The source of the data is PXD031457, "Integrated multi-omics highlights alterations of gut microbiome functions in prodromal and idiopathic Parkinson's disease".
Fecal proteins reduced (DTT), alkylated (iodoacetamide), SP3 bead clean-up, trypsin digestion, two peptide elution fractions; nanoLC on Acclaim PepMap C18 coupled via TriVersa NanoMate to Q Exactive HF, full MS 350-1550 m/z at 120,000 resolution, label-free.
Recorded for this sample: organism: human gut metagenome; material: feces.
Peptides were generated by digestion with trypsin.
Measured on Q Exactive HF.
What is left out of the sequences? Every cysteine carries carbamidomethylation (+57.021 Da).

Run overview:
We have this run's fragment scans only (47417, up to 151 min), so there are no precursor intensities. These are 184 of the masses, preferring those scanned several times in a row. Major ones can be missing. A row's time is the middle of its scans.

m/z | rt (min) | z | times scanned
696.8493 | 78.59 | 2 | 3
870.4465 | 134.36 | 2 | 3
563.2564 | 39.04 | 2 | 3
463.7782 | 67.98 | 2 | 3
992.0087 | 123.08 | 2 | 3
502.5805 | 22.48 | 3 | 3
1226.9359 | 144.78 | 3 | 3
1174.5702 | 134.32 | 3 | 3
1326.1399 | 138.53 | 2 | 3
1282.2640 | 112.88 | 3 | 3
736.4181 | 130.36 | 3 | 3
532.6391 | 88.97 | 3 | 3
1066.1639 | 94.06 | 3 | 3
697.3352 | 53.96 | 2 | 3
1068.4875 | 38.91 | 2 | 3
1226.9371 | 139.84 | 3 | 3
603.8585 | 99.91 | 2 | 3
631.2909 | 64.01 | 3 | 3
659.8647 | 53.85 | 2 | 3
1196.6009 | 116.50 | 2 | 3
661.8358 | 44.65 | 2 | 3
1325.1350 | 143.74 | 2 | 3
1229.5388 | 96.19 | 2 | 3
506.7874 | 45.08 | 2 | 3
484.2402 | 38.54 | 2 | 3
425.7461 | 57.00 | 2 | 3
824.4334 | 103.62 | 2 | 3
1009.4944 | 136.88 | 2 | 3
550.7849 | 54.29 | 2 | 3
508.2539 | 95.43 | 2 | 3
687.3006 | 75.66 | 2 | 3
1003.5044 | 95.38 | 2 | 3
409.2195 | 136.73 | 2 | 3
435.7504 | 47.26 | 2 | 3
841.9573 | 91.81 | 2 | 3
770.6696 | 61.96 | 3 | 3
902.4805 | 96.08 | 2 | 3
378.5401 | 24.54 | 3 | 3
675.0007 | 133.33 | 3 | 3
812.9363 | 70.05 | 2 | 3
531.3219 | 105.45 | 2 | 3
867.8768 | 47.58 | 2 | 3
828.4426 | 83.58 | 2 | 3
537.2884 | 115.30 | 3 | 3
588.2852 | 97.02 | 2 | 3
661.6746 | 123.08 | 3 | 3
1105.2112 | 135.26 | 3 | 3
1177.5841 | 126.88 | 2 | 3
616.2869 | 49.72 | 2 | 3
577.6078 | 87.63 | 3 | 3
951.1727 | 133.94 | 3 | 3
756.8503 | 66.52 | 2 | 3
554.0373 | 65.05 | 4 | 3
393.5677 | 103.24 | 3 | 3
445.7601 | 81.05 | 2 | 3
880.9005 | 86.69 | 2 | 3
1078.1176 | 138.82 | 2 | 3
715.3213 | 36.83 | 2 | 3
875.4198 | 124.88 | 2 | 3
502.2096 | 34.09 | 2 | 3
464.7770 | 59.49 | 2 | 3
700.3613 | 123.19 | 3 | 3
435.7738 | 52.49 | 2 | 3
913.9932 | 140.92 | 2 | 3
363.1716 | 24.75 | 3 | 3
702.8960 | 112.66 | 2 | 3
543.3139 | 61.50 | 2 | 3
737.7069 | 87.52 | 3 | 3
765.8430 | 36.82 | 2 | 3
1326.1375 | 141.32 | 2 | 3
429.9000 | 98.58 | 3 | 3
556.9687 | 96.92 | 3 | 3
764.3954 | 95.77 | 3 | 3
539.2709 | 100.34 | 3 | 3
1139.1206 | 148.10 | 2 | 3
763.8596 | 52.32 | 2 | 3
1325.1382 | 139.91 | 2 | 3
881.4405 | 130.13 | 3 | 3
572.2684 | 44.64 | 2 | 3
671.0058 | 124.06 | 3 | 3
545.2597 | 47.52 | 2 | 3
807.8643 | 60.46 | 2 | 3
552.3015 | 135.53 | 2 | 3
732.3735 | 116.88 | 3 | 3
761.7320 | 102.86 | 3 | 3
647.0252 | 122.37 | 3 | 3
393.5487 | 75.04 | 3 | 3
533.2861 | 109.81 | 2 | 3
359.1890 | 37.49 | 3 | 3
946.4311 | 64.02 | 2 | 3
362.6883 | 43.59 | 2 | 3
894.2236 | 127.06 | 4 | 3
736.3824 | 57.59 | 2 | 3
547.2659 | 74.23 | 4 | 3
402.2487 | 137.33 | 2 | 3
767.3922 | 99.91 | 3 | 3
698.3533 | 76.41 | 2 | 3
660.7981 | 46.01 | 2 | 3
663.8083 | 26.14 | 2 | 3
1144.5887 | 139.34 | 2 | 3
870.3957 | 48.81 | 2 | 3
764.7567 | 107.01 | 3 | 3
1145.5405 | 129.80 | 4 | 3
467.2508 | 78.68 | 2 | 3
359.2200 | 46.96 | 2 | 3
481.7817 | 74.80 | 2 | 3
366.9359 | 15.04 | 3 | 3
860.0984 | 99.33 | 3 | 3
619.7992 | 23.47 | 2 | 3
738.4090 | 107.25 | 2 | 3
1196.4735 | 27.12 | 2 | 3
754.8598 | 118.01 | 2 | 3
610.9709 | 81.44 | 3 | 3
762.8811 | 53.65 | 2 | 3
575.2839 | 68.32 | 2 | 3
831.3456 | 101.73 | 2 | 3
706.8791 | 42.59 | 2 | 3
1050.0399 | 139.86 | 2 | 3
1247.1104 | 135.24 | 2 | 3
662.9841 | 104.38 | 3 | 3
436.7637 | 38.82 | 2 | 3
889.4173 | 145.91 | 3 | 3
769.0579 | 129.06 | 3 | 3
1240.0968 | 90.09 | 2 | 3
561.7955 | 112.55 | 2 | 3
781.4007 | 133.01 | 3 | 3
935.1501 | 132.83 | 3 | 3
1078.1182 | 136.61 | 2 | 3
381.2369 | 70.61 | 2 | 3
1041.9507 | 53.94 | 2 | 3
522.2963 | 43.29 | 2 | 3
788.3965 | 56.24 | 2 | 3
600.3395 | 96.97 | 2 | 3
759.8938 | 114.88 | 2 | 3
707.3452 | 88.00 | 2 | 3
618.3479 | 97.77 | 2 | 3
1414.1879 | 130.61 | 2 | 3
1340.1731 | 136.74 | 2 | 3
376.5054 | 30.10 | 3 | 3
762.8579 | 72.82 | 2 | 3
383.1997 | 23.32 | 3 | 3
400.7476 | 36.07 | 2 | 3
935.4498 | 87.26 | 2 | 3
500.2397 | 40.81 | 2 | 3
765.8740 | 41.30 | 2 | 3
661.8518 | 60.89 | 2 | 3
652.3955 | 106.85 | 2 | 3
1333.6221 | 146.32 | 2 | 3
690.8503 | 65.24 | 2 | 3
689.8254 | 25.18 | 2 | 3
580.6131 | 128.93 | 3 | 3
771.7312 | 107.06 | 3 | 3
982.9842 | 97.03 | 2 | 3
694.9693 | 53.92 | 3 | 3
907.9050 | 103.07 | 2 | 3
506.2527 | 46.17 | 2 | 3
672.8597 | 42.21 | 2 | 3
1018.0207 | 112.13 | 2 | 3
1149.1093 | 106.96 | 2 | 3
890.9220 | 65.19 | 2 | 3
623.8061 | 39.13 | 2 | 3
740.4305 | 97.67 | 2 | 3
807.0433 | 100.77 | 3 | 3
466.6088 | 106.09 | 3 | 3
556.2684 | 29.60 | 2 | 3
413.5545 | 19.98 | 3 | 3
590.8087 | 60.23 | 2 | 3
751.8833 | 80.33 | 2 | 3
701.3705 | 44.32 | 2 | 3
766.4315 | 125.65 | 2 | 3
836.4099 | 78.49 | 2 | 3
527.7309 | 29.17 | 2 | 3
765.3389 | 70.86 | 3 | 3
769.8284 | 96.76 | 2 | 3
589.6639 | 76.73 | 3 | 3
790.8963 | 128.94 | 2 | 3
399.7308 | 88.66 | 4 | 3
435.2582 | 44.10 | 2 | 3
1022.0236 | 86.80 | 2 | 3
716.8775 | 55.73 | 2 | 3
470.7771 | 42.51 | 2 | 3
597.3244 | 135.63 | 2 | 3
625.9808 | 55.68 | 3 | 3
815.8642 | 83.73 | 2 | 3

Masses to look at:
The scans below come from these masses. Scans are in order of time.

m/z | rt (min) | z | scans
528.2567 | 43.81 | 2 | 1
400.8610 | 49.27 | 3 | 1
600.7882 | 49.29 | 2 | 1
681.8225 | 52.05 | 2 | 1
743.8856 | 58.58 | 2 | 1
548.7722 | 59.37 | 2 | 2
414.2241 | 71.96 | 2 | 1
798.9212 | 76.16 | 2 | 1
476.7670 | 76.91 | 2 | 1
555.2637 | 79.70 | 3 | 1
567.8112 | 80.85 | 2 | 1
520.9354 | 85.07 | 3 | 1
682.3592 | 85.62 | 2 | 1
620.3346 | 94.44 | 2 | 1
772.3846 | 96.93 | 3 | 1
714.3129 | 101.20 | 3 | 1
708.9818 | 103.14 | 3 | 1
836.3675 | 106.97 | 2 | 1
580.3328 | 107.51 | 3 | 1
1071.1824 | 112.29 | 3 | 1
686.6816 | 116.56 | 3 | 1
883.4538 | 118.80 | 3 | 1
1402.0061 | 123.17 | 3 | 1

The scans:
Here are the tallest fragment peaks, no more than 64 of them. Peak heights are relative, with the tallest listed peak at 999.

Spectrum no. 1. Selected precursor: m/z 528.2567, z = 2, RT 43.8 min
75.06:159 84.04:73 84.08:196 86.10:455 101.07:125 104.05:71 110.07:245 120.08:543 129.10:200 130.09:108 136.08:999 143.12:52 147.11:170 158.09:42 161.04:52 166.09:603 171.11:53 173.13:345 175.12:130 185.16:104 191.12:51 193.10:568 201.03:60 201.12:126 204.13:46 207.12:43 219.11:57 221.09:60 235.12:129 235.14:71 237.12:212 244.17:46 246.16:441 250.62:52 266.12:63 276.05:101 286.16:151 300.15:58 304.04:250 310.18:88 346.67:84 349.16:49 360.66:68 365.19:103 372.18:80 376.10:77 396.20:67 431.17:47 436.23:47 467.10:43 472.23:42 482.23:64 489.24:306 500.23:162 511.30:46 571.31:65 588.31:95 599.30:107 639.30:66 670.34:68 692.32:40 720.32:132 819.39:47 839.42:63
Ion assignments: 166.09 [y1 +F], 237.12 [y2 +A], 221.09 [b2 +GY], 720.32 [b7], 360.66 [b7++], 819.39 [b8 +V], 219.11 [y2-H2O], 193.10 [a2], 692.32 [a7], 266.12 [internal HGA], 365.19 [internal HGAV], 372.18 [internal PHH], 500.23 [internal PHHGA], 599.30 [internal PHHGAV], 110.07 [imm H], 120.08 [imm F], 136.08 [imm Y]
Assignment: GYPHHGAVAF (confidence 0.35); or another sequence or form (confidence 0.65)

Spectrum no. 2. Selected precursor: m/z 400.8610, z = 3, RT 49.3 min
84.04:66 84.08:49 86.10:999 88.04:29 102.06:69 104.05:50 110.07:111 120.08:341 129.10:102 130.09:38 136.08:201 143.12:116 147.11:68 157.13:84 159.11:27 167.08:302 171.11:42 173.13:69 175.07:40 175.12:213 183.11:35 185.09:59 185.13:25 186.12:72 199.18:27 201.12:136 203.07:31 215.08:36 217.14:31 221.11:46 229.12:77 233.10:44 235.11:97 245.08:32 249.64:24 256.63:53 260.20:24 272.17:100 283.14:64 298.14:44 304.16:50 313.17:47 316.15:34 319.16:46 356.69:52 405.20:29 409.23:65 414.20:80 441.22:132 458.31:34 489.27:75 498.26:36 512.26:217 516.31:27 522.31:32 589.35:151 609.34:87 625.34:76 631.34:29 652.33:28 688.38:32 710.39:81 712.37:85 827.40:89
Ion assignments: 175.12 [y1 +R], 304.16 [y2 +E], 441.22 [y3 +H], 221.11 [y3++], 512.26 [y4 +A], 256.63 [y4++], 625.34 [y5 +L], 313.17 [y5++], 712.37 [y6 +S], 356.69 [y6++], 827.40 [y7 +D], 414.20 [y7++], 405.20 [y7-H2O++], 102.06 [a1], 233.10 [a2], 157.13 [internal LA-CO], 173.13 [internal SL-CO], 175.07 [internal DS-CO], 183.11 [internal SL-H2O], 185.13 [internal LA], 201.12 [internal SL], 203.07 [internal DS], 229.12 [internal ID], 298.14 [internal IDS-H2O], 316.15 [internal IDS], 84.04 [imm E-H2O], 86.10 [imm L/I], 88.04 [imm D], 104.05 [imm M], 110.07 [imm H]
Assignment: EMIDSLAHER (confidence 0.99)

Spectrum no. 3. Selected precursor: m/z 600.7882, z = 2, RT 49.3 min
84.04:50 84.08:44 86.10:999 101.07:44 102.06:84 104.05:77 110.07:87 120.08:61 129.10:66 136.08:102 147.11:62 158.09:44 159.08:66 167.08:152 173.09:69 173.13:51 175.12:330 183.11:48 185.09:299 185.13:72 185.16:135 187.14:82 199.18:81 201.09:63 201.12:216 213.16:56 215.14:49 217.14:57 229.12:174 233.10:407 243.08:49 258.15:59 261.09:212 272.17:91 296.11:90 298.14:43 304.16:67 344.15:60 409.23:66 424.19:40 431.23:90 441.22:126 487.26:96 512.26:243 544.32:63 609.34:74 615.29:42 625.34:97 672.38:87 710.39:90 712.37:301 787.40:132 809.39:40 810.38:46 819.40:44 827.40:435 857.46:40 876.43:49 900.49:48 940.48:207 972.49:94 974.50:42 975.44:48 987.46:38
The same neutral mass as scan 2, in a different charge state and at about the same time. The peaks in common include that scan's y1, y2, y3, y4, y5, y6 and y7.
Ion assignments: 175.12 [y1 +R], 304.16 [y2 +E], 441.22 [y3 +H], 512.26 [y4 +A], 625.34 [y5 +L], 712.37 [y6 +S], 827.40 [y7 +D], 940.48 [y8 +I], 261.09 [b2 +EM], 158.09 [y1-NH3], 424.19 [y3-NH3], 809.39 [y7-H2O], 810.38 [y7-NH3], 243.08 [b2-H2O], 102.06 [a1], 233.10 [a2], 173.13 [internal SL-CO], 183.11 [internal SL-H2O], 185.13 [internal LA], 201.12 [internal SL], 229.12 [internal ID], 84.04 [imm E-H2O], 86.10 [imm L/I], 104.05 [imm M], 110.07 [imm H]
Assignment: EMIDSLAHER (confidence 0.99)

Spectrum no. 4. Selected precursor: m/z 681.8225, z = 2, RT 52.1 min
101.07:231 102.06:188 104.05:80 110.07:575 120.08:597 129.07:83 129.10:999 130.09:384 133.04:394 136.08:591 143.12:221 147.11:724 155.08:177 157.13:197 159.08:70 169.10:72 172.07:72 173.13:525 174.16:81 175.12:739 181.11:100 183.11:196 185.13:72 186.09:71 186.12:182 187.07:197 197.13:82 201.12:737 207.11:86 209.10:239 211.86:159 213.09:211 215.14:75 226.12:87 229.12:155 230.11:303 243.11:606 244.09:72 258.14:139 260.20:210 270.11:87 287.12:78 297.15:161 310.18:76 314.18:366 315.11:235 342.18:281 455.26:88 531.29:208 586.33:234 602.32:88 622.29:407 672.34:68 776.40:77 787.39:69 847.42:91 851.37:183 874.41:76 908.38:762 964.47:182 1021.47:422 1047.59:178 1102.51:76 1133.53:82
Ion assignments: 175.12 [y1 +R], 622.29 [y5], 851.37 [y8 +GGD], 908.38 [y9 +G], 1021.47 [y10 +I], 129.07 [b2 +AG], 243.11 [b3 +N], 342.18 [b4 +V], 455.26 [b5 +I], 101.07 [a2], 314.18 [a4], 172.07 [internal GGG], 120.08 [imm F]
Assignment: AGNVIGGGDFANDR (confidence 0.95)

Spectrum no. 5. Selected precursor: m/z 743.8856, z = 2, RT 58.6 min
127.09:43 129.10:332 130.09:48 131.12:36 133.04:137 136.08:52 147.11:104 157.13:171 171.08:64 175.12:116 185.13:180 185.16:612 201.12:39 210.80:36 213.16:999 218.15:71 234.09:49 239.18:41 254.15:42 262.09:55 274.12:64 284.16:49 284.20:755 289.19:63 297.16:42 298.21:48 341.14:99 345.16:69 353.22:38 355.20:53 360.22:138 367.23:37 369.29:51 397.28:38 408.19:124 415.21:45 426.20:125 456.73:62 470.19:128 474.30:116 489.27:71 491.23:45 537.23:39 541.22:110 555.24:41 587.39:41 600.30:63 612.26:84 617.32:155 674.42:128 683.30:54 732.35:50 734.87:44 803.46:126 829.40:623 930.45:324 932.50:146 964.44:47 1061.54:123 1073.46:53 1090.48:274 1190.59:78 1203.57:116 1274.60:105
Ion assignments: 147.11 [y1 +K], 218.15 [y2 +A], 289.19 [y3 +A], 360.22 [y4 +A], 489.27 [y5 +E], 617.32 [y6 +Q], 732.35 [y7 +D], 829.40 [y8 +P], 415.21 [y8++], 930.45 [y9 +T], 1090.48 [y10 +C], 1203.57 [y11 +L], 1274.60 [y12 +A], 213.16 [b2 +VL], 284.20 [b3 +A], 397.28 [b4 +L], 129.10 [y1-H2O], 130.09 [y1-NH3], 201.12 [y2-NH3], 600.30 [y6-NH3], 456.73 [y9-H2O++], 1073.46 [y10-NH3], 537.23 [y10-NH3++], 185.16 [a2], 369.29 [a4], 157.13 [internal LA-CO], 185.13 [internal LA], 234.09 [internal CT-CO], 262.09 [internal CT], 274.12 [internal LC], 298.21 [internal LAL], 341.14 [internal PDQ], 345.16 [internal ALC], 470.19 [internal PDQE], 541.22 [internal PDQEA], 612.26 [internal PDQEAA], 133.04 [imm C(cam)]
Assignment: VLALCTPDQEAAAK (confidence 0.99)

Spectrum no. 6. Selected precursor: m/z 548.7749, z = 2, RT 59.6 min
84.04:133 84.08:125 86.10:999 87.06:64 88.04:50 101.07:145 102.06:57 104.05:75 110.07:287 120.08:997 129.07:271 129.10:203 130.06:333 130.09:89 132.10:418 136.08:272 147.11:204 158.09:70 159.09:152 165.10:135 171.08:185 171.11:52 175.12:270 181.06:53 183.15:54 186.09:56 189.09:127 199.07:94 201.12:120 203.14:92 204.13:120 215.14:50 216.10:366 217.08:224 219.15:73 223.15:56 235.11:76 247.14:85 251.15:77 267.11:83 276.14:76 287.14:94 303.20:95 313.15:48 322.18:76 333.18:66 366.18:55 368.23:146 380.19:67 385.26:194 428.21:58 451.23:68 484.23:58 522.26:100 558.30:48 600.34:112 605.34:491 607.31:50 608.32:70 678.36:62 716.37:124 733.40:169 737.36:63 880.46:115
Ion assignments: 175.12 [y1 +R], 385.26 [y3 +PL], 605.34 [y5 +GY], 733.40 [y6 +Q], 880.46 [y7 +F], 217.08 [b2 +TD], 158.09 [y1-NH3], 368.23 [y3-NH3], 716.37 [y6-NH3], 199.07 [b2-H2O], 189.09 [a2], 186.09 [internal QG], 276.14 [internal FQ], 84.04 [imm Q-NH3], 86.10 [imm L/I], 88.04 [imm D], 101.07 [imm Q], 120.08 [imm F], 136.08 [imm Y]
Assignment: TDFQGYPLR (confidence 0.85); or another sequence or form (confidence 0.15)

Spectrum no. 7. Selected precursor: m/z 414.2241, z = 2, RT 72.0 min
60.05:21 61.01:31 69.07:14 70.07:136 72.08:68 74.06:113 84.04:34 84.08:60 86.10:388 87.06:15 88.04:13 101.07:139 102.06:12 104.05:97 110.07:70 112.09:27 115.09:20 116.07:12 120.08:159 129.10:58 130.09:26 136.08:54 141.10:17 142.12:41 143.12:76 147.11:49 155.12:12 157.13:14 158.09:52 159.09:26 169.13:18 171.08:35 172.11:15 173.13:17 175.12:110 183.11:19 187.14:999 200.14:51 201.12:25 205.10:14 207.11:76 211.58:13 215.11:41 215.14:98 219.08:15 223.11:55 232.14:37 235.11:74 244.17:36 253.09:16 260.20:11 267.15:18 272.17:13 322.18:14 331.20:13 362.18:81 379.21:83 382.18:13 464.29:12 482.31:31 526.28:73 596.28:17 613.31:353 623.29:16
Ion assignments: 175.12 [y1 +R], 232.14 [y2 +G], 379.21 [y3 +F], 526.28 [y4 +F], 613.31 [y5 +S], 215.14 [b2 +TL], 158.09 [y1-NH3], 215.11 [y2-NH3], 362.18 [y3-NH3], 596.28 [y5-NH3], 74.06 [a1], 187.14 [a2], 173.13 [internal LS-CO], 183.11 [internal LS-H2O], 201.12 [internal LS], 205.10 [internal FG], 207.11 [internal SF-CO], 235.11 [internal SF], 382.18 [internal SFF], 60.05 [imm S], 86.10 [imm L/I], 112.09 [imm R-NH3], 120.08 [imm F]
Assignment: TLSFFGR (confidence 0.99)

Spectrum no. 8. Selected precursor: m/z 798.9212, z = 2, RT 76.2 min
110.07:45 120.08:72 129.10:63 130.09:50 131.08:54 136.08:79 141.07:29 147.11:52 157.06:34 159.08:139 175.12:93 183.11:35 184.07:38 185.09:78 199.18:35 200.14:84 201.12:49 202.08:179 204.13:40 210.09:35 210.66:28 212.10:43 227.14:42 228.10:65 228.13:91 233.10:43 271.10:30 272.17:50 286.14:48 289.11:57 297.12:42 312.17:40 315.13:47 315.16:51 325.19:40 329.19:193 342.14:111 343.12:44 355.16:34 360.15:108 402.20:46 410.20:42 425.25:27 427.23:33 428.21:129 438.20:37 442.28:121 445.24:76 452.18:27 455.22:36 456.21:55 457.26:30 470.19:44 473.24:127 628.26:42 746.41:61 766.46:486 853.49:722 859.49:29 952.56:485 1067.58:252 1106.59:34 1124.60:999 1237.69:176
Ion assignments: 175.12 [y1 +R], 272.17 [y2 +P], 329.19 [y3 +G], 442.28 [y4 +L], 766.46 [y7 +PNI], 853.49 [y8 +S], 952.56 [y9 +V], 1067.58 [y10 +D], 1124.60 [y11 +G], 1237.69 [y12 +L], 159.08 [b2 +AS], 360.15 [b4 +SN], 473.24 [b5 +L], 312.17 [y3-NH3], 425.25 [y4-NH3], 1106.59 [y11-H2O], 141.07 [b2-H2O], 228.10 [b3-H2O], 342.14 [b4-H2O], 343.12 [b4-NH3], 455.22 [b5-H2O], 456.21 [b5-NH3], 628.26 [b7-NH3], 131.08 [a2], 445.24 [a5], 184.07 [internal SN-H2O], 185.09 [internal SP], 200.14 [internal NL-CO], 202.08 [internal SN], 212.10 [internal PN], 228.13 [internal NL], 271.10 [internal SSN-H2O], 286.14 [internal LGD], 289.11 [internal SSN], 315.16 [internal SNL], 325.19 [internal PNI], 402.20 [internal SSNL]
Assignment: ASSNLGDVSPNILGPR (confidence 0.99)

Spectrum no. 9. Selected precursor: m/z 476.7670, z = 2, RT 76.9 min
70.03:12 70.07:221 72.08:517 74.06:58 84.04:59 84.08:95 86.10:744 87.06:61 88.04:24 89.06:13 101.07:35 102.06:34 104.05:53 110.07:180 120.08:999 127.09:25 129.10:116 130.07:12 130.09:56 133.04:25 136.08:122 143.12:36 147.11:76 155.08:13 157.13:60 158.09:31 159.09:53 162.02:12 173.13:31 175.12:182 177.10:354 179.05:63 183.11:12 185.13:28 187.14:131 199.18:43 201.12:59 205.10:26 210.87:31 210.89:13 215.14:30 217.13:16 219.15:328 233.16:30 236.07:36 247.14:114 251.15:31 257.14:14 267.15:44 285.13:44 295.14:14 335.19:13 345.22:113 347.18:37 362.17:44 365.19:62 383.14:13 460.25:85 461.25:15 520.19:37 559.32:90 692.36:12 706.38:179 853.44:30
Ion assignments: 175.12 [y1 +R], 345.22 [y3 +VA], 460.25 [y4 +D], 559.32 [y5 +V], 706.38 [y6 +F], 247.14 [b2 +VF], 158.09 [y1-NH3], 219.15 [a2], 267.15 [internal FF-CO], 295.14 [internal FF], 362.17 [internal FVD], 72.08 [imm V], 88.04 [imm D], 120.08 [imm F]
Assignment: VFFVDVAR (confidence 0.99)

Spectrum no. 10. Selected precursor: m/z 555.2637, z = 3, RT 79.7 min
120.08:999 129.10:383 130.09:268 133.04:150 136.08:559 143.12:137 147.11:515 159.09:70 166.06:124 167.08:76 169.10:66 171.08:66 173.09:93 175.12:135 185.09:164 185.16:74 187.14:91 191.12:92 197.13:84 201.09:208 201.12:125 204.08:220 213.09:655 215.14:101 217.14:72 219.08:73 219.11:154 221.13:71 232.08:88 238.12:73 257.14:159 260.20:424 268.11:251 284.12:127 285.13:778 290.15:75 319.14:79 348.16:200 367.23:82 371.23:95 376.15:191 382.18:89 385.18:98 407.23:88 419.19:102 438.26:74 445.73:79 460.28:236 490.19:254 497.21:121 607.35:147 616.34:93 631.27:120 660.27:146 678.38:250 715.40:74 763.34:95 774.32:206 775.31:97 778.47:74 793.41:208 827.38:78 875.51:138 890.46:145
Ion assignments: 147.11 [y1 +K], 260.20 [y2 +I], 460.28 [y4 +AE], 607.35 [y5 +F], 678.38 [y6 +A], 793.41 [y7 +D], 890.46 [y8 +P], 445.73 [y8++], 285.13 [b2 +FH], 497.21 [b4 +PD], 660.27 [b5 +Y], 774.32 [b6 +N], 129.10 [y1-H2O], 130.09 [y1-NH3], 371.23 [y3-H2O], 257.14 [a2], 173.09 [internal AE-CO], 185.09 [internal PD-CO], 191.12 [internal AF-CO], 201.09 [internal AE], 213.09 [internal PD], 219.11 [internal AF], 284.12 [internal PDA], 290.15 [internal AFA], 348.16 [internal FAE], 376.15 [internal PDY], 419.19 [internal AFAE], 490.19 [internal PDYN], 631.27 [internal PDAFAE], 120.08 [imm F], 136.08 [imm Y]
Assignment: FHPDYNPDAFAEIK (confidence 0.99)

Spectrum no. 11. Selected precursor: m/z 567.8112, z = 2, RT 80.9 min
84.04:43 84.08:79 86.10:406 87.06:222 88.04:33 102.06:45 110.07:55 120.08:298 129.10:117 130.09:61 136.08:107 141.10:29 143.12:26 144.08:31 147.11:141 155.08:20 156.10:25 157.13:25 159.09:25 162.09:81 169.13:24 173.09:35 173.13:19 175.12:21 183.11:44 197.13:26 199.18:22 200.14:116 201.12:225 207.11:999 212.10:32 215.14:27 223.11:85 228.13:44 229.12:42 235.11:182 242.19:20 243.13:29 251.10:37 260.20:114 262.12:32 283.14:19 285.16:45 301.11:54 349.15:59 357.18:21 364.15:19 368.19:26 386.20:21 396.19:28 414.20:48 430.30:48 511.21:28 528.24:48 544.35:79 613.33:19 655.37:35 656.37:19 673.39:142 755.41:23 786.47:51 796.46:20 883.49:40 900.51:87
Ion assignments: 147.11 [y1 +K], 260.20 [y2 +L], 430.30 [y4 +GI], 544.35 [y5 +N], 673.39 [y6 +E], 786.47 [y7 +I], 900.51 [y8 +N], 235.11 [b2 +SF], 349.15 [b3 +N], 129.10 [y1-H2O], 130.09 [y1-NH3], 242.19 [y2-H2O], 655.37 [y6-H2O], 883.49 [y8-NH3], 207.11 [a2], 200.14 [internal NI-CO], 215.14 [internal IE-CO], 228.13 [internal NI], 243.13 [internal IE], 262.12 [internal FN], 285.16 [internal NGI], 301.11 [internal ENG], 357.18 [internal NIE], 414.20 [internal IENG], 84.04 [imm E-H2O], 84.08 [imm K-NH3], 86.10 [imm L/I], 87.06 [imm N], 102.06 [imm E], 120.08 [imm F]
Assignment: SFNIENGILK (confidence 0.99)

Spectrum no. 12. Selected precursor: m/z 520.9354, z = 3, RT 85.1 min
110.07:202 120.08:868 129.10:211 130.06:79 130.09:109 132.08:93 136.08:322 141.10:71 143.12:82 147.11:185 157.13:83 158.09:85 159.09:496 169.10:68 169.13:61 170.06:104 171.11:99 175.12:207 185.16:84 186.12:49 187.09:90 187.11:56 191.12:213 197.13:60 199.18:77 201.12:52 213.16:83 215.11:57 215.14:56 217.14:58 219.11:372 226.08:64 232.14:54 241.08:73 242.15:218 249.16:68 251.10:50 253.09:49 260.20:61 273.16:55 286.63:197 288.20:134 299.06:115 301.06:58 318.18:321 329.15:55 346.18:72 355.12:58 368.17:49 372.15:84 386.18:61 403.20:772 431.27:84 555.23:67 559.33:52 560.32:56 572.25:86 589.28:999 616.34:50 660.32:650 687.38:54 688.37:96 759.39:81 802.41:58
Ion assignments: 175.12 [y1 +R], 232.14 [y2 +G], 346.18 [y3 +N], 403.20 [y4 +G], 589.28 [y5 +W], 660.32 [y6 +A], 759.39 [y7 +V], 219.11 [b2 +FA], 318.18 [b3 +V], 431.27 [b4 +L], 559.33 [b5 +Q], 688.37 [b6 +E], 802.41 [b7 +N], 158.09 [y1-NH3], 215.11 [y2-NH3], 329.15 [y3-NH3], 386.18 [y4-NH3], 572.25 [y5-NH3], 286.63 [y5-NH3++], 191.12 [a2], 143.12 [internal AV-CO], 171.11 [internal AV], 185.16 [internal VL-CO], 213.16 [internal VL], 242.15 [internal LQ], 372.15 [internal QEN], 120.08 [imm F], 159.09 [imm W]
Assignment: FAVLQENVAWGNGR (confidence 0.99)

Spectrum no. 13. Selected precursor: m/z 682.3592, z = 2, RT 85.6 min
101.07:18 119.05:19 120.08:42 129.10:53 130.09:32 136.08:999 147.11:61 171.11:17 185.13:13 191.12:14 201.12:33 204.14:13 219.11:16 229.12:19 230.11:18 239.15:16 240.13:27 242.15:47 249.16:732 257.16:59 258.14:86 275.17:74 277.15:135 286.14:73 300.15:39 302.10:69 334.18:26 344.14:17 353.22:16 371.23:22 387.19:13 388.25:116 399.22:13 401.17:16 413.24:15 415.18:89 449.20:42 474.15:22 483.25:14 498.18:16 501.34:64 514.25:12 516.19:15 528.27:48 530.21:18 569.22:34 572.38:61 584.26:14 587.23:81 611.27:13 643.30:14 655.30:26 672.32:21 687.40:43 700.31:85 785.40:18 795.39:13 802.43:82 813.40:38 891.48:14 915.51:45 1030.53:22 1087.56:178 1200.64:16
Ion assignments: 147.11 [y1 +K], 275.17 [y2 +Q], 388.25 [y3 +L], 501.34 [y4 +L], 572.38 [y5 +A], 687.40 [y6 +D], 802.43 [y7 +D], 915.51 [y8 +I], 1030.53 [y9 +D], 1087.56 [y10 +G], 1200.64 [y11 +L], 277.15 [b2 +YL], 334.18 [b3 +G], 449.20 [b4 +D], 129.10 [y1-H2O], 130.09 [y1-NH3], 257.16 [y2-H2O], 258.14 [y2-NH3], 371.23 [y3-NH3], 785.40 [y7-NH3], 249.16 [a2], 171.11 [internal LG], 185.13 [internal AL], 201.12 [internal DI-CO], 229.12 [internal DI], 242.15 [internal LQ], 286.14 [internal LGD], 300.15 [internal DAL], 302.10 [internal DDA], 344.14 [internal DID], 399.22 [internal LGDI], 401.17 [internal GDID], 415.18 [internal IDDA], 101.07 [imm Q], 136.08 [imm Y]
Assignment: YLGDIDDALLQK (confidence 0.99)

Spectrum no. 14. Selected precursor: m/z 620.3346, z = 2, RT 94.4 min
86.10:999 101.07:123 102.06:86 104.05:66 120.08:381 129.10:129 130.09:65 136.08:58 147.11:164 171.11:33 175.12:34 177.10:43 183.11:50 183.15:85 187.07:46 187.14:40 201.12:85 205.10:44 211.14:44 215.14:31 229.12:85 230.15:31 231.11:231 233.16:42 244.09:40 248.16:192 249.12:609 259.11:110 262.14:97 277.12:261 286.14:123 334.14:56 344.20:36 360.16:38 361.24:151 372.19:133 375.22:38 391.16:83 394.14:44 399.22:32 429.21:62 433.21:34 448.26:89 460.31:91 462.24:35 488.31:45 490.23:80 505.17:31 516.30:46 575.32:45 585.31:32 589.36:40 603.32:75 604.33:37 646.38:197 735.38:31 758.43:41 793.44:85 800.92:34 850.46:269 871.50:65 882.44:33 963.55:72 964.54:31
Ion assignments: 147.11 [y1 +K], 248.16 [y2 +T], 361.24 [y3 +I], 460.31 [y4 +V], 646.38 [y6 +GE], 793.44 [y7 +F], 850.46 [y8 +G], 963.55 [y9 +L], 277.12 [b2 +EF], 129.10 [y1-H2O], 130.09 [y1-NH3], 230.15 [y2-H2O], 259.11 [b2-H2O], 372.19 [b3-H2O], 429.21 [b4-H2O], 102.06 [a1], 249.12 [a2], 171.11 [internal LG], 177.10 [internal GF-CO], 187.07 [internal GE], 187.14 [internal IT-CO], 201.12 [internal EV-CO], 205.10 [internal GF], 215.14 [internal IT], 229.12 [internal EV], 286.14 [internal GEV], 334.14 [internal FGE], 391.16 [internal GFGE], 399.22 [internal GEVI], 433.21 [internal FGEV], 86.10 [imm L/I], 120.08 [imm F]
Assignment: EFLGFGEVITK (confidence 0.99)

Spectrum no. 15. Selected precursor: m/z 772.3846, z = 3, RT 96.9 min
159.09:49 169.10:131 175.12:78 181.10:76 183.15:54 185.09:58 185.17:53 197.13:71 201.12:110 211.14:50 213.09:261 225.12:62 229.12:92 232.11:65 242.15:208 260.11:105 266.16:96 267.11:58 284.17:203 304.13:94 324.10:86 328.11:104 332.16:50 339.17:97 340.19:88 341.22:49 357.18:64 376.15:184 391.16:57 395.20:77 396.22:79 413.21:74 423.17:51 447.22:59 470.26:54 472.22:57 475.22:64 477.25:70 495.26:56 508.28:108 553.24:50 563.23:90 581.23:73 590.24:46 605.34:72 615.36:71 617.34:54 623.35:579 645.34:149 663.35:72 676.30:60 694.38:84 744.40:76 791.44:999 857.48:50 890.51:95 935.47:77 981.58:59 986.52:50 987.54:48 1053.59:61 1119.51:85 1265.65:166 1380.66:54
Ion assignments: 284.17 [y2 +HK], 413.21 [y3 +E], 623.35 [y5 +PI], 694.38 [y6 +A], 791.44 [y7 +P], 396.22 [y7++], 890.51 [y8 +V], 1265.65 [y11 +PDY], 1380.66 [y12 +D], 581.23 [b5], 935.47 [b8 +IQI], 266.16 [y2-H2O], 395.20 [y3-H2O], 605.34 [y5-H2O], 304.13 [b3-H2O], 563.23 [b5-H2O], 553.24 [a5], 169.10 [internal PA], 183.15 [internal PI-CO], 185.09 [internal DP-CO], 197.13 [internal VP], 201.12 [internal ID-CO], 211.14 [internal PI], 213.09 [internal DP], 229.12 [internal ID], 232.11 [internal CV-CO], 242.15 [internal IQ], 260.11 [internal CV], 267.11 [internal EH], 324.10 [internal YC], 328.11 [internal DPD], 357.18 [internal QID], 376.15 [internal PDY], 423.17 [internal YCV], 470.26 [internal IQID], 475.22 [internal PDYV], 477.25 [internal PIEH], 508.28 [internal PAPIE], 645.34 [internal PAPIEH]
Assignment: GTYCVIQIDPDYVPAPIEHK (confidence 0.99)

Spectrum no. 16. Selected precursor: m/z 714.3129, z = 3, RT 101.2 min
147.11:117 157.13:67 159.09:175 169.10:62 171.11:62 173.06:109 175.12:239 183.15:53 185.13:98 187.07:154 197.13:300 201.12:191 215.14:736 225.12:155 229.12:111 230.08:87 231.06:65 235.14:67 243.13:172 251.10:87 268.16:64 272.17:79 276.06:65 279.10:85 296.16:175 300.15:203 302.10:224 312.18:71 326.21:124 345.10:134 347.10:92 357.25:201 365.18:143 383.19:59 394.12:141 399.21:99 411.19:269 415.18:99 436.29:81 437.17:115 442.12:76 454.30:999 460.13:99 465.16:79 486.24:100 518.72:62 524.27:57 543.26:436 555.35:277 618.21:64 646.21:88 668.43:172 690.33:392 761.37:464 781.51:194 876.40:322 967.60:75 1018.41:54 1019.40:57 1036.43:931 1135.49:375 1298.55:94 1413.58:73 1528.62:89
Ion assignments: 175.12 [y1 +R], 399.21 [y3 +AH(+15.99)], 486.24 [y4 +S], 543.26 [y5 +G], 690.33 [y6 +F], 761.37 [y7 +A], 876.40 [y8 +D], 1036.43 [y9 +C], 518.72 [y9++], 1135.49 [y10 +V], 1298.55 [y11 +Y], 1413.58 [y12 +D], 1528.62 [y13 +D], 243.13 [b2 +EL], 1018.41 [y9-H2O], 1019.40 [y9-NH3], 225.12 [b2-H2O], 296.16 [b3-H2O], 411.19 [b4-H2O], 524.27 [b5-H2O], 215.14 [a2], 157.13 [internal LA-CO], 185.13 [internal LA], 187.07 [internal AD], 201.12 [internal DL-CO], 229.12 [internal DL], 231.06 [internal DD], 251.10 [internal DY-CO], 276.06 [internal CD], 279.10 [internal DY], 300.15 [internal LAD], 302.10 [internal ADD], 347.10 [internal CDA], 394.12 [internal DDY], 415.18 [internal DLAD], 465.16 [internal ADDY]
Assignment: ELADLADDYVCDAFGSAH(+15.99)R (confidence 0.60); or another sequence or form (confidence 0.40)

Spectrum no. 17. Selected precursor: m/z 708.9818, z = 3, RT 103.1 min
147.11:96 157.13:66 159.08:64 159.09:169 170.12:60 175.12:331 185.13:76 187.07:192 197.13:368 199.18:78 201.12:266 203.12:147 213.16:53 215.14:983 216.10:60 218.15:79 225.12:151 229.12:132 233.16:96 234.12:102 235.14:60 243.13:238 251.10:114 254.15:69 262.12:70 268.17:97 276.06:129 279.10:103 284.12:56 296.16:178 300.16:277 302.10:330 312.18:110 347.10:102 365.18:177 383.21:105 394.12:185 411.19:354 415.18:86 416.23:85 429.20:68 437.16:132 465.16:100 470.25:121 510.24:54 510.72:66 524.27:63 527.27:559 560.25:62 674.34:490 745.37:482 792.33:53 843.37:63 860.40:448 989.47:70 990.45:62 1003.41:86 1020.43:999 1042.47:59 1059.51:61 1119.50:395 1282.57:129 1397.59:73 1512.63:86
Ion assignments: 175.12 [y1 +R], 312.18 [y2 +H], 383.21 [y3 +A], 470.25 [y4 +S], 527.27 [y5 +G], 674.34 [y6 +F], 745.37 [y7 +A], 860.40 [y8 +D], 1020.43 [y9 +C], 510.72 [y9++], 1119.50 [y10 +V], 560.25 [y10++], 1282.57 [y11 +Y], 1397.59 [y12 +D], 1512.63 [y13 +D], 792.33 [y14++ +A], 243.13 [b2 +EL], 429.20 [b4 +AD], 843.37 [b8], 510.24 [y5-NH3], 1003.41 [y9-NH3], 225.12 [b2-H2O], 296.16 [b3-H2O], 411.19 [b4-H2O], 524.27 [b5-H2O], 215.14 [a2], 157.13 [internal LA-CO], 159.08 [internal SA], 185.13 [internal LA], 187.07 [internal AD], 201.12 [internal DL-CO], 216.10 [internal GSA], 229.12 [internal DL], 251.10 [internal DY-CO], 276.06 [internal CD], 279.10 [internal DY], 300.16 [internal LAD], 302.10 [internal ADD], 347.10 [internal CDA], 394.12 [internal DDY], 415.18 [internal DLAD], 465.16 [internal ADDY]
Assignment: ELADLADDYVCDAFGSAHR (confidence 0.99)

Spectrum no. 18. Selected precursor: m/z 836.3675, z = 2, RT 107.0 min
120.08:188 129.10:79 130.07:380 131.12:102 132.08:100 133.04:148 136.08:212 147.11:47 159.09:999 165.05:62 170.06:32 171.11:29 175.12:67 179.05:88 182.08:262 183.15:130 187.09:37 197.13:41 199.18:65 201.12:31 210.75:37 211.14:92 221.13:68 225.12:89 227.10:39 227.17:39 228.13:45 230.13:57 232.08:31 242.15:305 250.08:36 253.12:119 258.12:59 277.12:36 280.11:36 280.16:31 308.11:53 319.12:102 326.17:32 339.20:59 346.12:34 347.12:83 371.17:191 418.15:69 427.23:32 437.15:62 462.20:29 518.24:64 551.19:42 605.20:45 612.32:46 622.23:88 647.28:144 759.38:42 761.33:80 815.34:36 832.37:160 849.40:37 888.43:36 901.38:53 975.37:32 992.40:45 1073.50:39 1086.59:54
Ion assignments: 182.08 [y1 +Y], 253.12 [y2 +A], 242.15 [b2 +IQ], 339.20 [b3 +P], 612.32 [b5 +IC], 759.38 [b6 +F], 888.43 [b7 +E], 1073.50 [b9 +NA], 225.12 [b2-NH3], 346.12 [internal NAC], 371.17 [internal PIC], 418.15 [internal ACW], 437.15 [internal CFE], 462.20 [internal FENA], 518.24 [internal PICF], 551.19 [internal CFEN], 647.28 [internal PICFE], 761.33 [internal PICFEN], 120.08 [imm F], 133.04 [imm C(cam)], 136.08 [imm Y], 159.09 [imm W]
Assignment: IQPICFENACWAY (confidence 0.99)

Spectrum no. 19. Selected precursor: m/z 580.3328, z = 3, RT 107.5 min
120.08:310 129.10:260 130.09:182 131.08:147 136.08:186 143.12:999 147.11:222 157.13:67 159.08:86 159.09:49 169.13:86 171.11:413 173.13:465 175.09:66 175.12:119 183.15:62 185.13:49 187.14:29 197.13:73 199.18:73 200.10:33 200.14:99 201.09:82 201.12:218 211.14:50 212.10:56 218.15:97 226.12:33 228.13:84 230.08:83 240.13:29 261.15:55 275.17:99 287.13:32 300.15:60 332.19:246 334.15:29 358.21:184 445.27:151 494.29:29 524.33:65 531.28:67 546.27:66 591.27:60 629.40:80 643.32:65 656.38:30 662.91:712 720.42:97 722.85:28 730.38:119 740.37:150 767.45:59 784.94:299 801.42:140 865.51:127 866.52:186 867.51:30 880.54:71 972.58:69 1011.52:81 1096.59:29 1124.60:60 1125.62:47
Ion assignments: 147.11 [y1 +K], 218.15 [y2 +A], 275.17 [y3 +G], 332.19 [y4 +G], 445.27 [y5 +L], 629.40 [y7 +AI], 972.58 [y10 +PFV], 662.91 [y13++ +PVR], 720.42 [y14++ +N(+0.98)], 784.94 [y15++ +E], 171.11 [b2 +AV], 300.15 [b3 +E], 1011.52 [b9], 129.10 [y1-H2O], 130.09 [y1-NH3], 200.14 [y2-H2O], 201.12 [y2-NH3], 143.12 [a2], 157.13 [internal AI-CO], 169.13 [internal PV-CO], 185.13 [internal AI], 197.13 [internal PV], 228.13 [internal LGG], 120.08 [imm F]
Assignment: AVEN(+0.98)PVRPFVAILGGAK (confidence 0.99)

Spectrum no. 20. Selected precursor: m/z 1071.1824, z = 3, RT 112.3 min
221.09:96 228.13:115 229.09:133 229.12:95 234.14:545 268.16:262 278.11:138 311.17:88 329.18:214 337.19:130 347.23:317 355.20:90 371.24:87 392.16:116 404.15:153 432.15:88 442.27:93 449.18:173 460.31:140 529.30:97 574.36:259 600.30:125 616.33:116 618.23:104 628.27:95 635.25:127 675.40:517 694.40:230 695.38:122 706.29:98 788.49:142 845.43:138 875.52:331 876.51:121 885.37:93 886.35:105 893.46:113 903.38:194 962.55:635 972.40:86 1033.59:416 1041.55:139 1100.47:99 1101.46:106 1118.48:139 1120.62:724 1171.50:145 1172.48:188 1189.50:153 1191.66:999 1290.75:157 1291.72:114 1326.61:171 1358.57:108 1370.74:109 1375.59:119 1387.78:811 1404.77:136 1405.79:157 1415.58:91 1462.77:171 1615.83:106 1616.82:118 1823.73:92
Ion assignments: 234.14 [y2 +SK], 347.23 [y3 +I], 460.31 [y4 +L], 574.36 [y5 +N], 675.40 [y6 +T], 788.49 [y7 +I], 875.52 [y8 +S], 962.55 [y9 +S], 1033.59 [y10 +A], 1120.62 [y11 +S], 1191.66 [y12 +A], 1290.75 [y13 +V], 1387.78 [y14 +P], 694.40 [y14++], 228.13 [b3 +GIG], 903.38 [b10], 1118.48 [b12 +SQ], 1189.50 [b13 +A], 1375.59 [b14 +W], 1823.73 [b19], 1370.74 [y14-NH3], 885.37 [b10-H2O], 886.35 [b10-NH3], 972.40 [b11-H2O], 1100.47 [b12-H2O], 1171.50 [b13-H2O], 1172.48 [b13-NH3], 1358.57 [b14-NH3], 1415.58 [b15-NH3], 221.09 [internal GY], 229.09 [internal GGN], 268.16 [internal PVA], 278.11 [internal GYG], 311.17 [internal NPV], 329.18 [internal ITN], 355.20 [internal PVAS], 392.16 [internal YGGN], 442.27 [internal ITNL]
Assignment: GIGSSNSDNASQAWGYGGNPVASASSITNLISK via the M+1 peak (confidence 0.98)

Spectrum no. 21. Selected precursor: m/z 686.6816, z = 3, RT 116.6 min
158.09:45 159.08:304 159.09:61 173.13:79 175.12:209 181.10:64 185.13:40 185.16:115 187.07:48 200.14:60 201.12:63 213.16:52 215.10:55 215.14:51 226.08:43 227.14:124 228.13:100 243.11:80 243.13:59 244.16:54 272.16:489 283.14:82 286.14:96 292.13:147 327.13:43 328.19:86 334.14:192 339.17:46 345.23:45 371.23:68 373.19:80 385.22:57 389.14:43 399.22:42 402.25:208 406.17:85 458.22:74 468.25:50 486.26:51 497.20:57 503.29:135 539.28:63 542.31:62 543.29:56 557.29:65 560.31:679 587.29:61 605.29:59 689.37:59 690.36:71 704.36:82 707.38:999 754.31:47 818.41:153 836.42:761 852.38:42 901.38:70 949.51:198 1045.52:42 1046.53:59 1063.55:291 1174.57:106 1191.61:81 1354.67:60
Ion assignments: 175.12 [y1 +R], 402.25 [y4 +GGL], 503.29 [y5 +T], 560.31 [y6 +G], 707.38 [y7 +F], 836.42 [y8 +E], 949.51 [y9 +L], 1063.55 [y10 +N], 1191.61 [y11 +Q], 1354.67 [y12 +Y], 159.08 [b2 +SA], 272.16 [b3 +L], 371.23 [b4 +V], 486.26 [b5 +D], 557.29 [b6 +A], 704.36 [b7 +F], 158.09 [y1-NH3], 385.22 [y4-NH3], 542.31 [y6-H2O], 543.29 [y6-NH3], 689.37 [y7-H2O], 818.41 [y8-H2O], 1046.53 [y10-NH3], 1174.57 [y11-NH3], 539.28 [b6-H2O], 244.16 [a3], 185.13 [internal AL], 185.16 [internal LV-CO], 187.07 [internal DA], 200.14 [internal NL-CO], 213.16 [internal LV], 215.10 [internal VD], 215.14 [internal LE-CO], 228.13 [internal NL], 243.11 [internal QN], 243.13 [internal LE], 286.14 [internal VDA], 292.13 [internal YQ], 334.14 [internal DAF], 399.22 [internal ALVD], 406.17 [internal YQN]
Assignment: SALVDAFYQNLEFGTGGLR (confidence 0.99)

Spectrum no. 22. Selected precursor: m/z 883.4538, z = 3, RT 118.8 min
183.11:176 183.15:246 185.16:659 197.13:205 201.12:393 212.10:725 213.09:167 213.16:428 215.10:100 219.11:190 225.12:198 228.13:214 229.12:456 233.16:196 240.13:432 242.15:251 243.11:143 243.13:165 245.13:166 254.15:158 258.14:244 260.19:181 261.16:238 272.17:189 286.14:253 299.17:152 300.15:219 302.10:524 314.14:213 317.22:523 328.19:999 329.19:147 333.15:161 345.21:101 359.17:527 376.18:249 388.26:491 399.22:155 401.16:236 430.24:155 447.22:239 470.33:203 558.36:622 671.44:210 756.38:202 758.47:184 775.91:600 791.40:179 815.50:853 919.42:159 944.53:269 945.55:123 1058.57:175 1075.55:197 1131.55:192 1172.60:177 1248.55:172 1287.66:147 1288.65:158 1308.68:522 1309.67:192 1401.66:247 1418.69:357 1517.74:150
Ion assignments: 260.19 [y2 +LK], 317.22 [y3 +G], 388.26 [y4 +A], 558.36 [y6 +GL], 671.44 [y7 +L], 758.47 [y8 +S], 815.50 [y9 +G], 944.53 [y10 +E], 1058.57 [y11 +N], 1172.60 [y12 +N], 1287.66 [y13 +D], 1418.69 [y14 +M], 1517.74 [y15 +V], 213.16 [b2 +IV], 328.19 [b3 +D], 1401.66 [y14-NH3], 756.38 [b7-NH3], 185.16 [a2], 240.13 [internal GSL-H2O], 242.15 [internal GLA], 258.14 [internal GSL], 299.17 [internal GLAG], 333.15 [internal FAN], 359.17 [internal PNF], 376.18 [internal DLF], 447.22 [internal DLFA], 1288.65 [y13 iso1]
Assignment: IVDLFANPNFVMDNNEGSLGLAGLK (confidence 0.99)

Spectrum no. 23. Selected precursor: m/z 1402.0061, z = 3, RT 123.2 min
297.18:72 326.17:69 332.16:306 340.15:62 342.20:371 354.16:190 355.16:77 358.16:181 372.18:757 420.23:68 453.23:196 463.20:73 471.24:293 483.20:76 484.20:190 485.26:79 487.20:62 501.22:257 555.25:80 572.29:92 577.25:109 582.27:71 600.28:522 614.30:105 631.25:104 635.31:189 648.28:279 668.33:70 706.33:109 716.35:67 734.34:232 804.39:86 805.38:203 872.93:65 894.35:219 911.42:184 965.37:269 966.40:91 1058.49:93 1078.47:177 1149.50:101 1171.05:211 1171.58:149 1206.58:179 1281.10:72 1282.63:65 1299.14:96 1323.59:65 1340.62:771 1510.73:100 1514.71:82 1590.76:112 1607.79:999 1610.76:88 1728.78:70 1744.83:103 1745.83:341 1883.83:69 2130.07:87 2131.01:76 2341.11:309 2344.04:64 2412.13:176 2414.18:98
Ion assignments: 420.23 [y3 +CIK], 635.31 [y5 +TN], 911.42 [y7 +FE], 1058.49 [y8 +F], 1340.62 [y11 +PNA], 1510.73 [y13 +GI], 1607.79 [y14 +P], 804.39 [y14++], 1744.83 [y15 +H], 872.93 [y15++], 2341.11 [y21], 1171.05 [y21++], 2412.13 [y22 +A], 1206.58 [y22++], 342.20 [b3 +VEI], 471.24 [b4 +E], 600.28 [b5 +E], 1323.59 [y11-NH3], 1590.76 [y14-NH3], 453.23 [b4-H2O], 582.27 [b5-H2O], 572.29 [a5], 332.16 [internal PAY], 354.16 [internal EIE-H2O], 372.18 [internal EIE], 463.20 [internal PAYM], 484.20 [internal PDAAE], 648.28 [internal PAYMNA], 1745.83 [y15 iso1]
Assignment: VEIEELPAYMNAMDAIAPDAAEIHPGIPNAFFETNCIK via the M+2 peak (confidence 0.85); or VEIEELPAYMN(+0.98)AMDAIAPDAAEIHPGIPNAFFETNCIK via the M+1 peak (confidence 0.05)

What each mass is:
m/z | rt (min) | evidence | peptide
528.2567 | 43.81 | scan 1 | GYPHHGAVAF (only a guess)
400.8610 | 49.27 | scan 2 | EMIDSLAHER
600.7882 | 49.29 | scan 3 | EMIDSLAHER
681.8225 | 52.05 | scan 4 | AGNVIGGGDFANDR
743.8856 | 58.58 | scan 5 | VLALCTPDQEAAAK
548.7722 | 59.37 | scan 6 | TDFQGYPLR
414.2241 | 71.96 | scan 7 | TLSFFGR
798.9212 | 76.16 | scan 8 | ASSNLGDVSPNILGPR
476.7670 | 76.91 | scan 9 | VFFVDVAR
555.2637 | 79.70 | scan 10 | FHPDYNPDAFAEIK
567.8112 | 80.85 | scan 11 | SFNIENGILK
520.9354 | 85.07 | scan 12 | FAVLQENVAWGNGR
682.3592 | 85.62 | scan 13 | YLGDIDDALLQK
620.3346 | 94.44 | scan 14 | EFLGFGEVITK
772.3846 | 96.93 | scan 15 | GTYCVIQIDPDYVPAPIEHK
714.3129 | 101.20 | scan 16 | ELADLADDYVCDAFGSAH(+15.99)R (uncertain)
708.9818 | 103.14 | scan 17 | ELADLADDYVCDAFGSAHR
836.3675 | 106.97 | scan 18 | IQPICFENACWAY
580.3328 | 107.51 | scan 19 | AVEN(+0.98)PVRPFVAILGGAK
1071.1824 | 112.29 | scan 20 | GIGSSNSDNASQAWGYGGNPVASASSITNLISK via the M+1 peak
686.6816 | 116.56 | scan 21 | SALVDAFYQNLEFGTGGLR
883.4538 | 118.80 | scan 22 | IVDLFANPNFVMDNNEGSLGLAGLK
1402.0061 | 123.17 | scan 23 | VEIEELPAYMNAMDAIAPDAAEIHPGIPNAFFETNCIK via the M+2 peak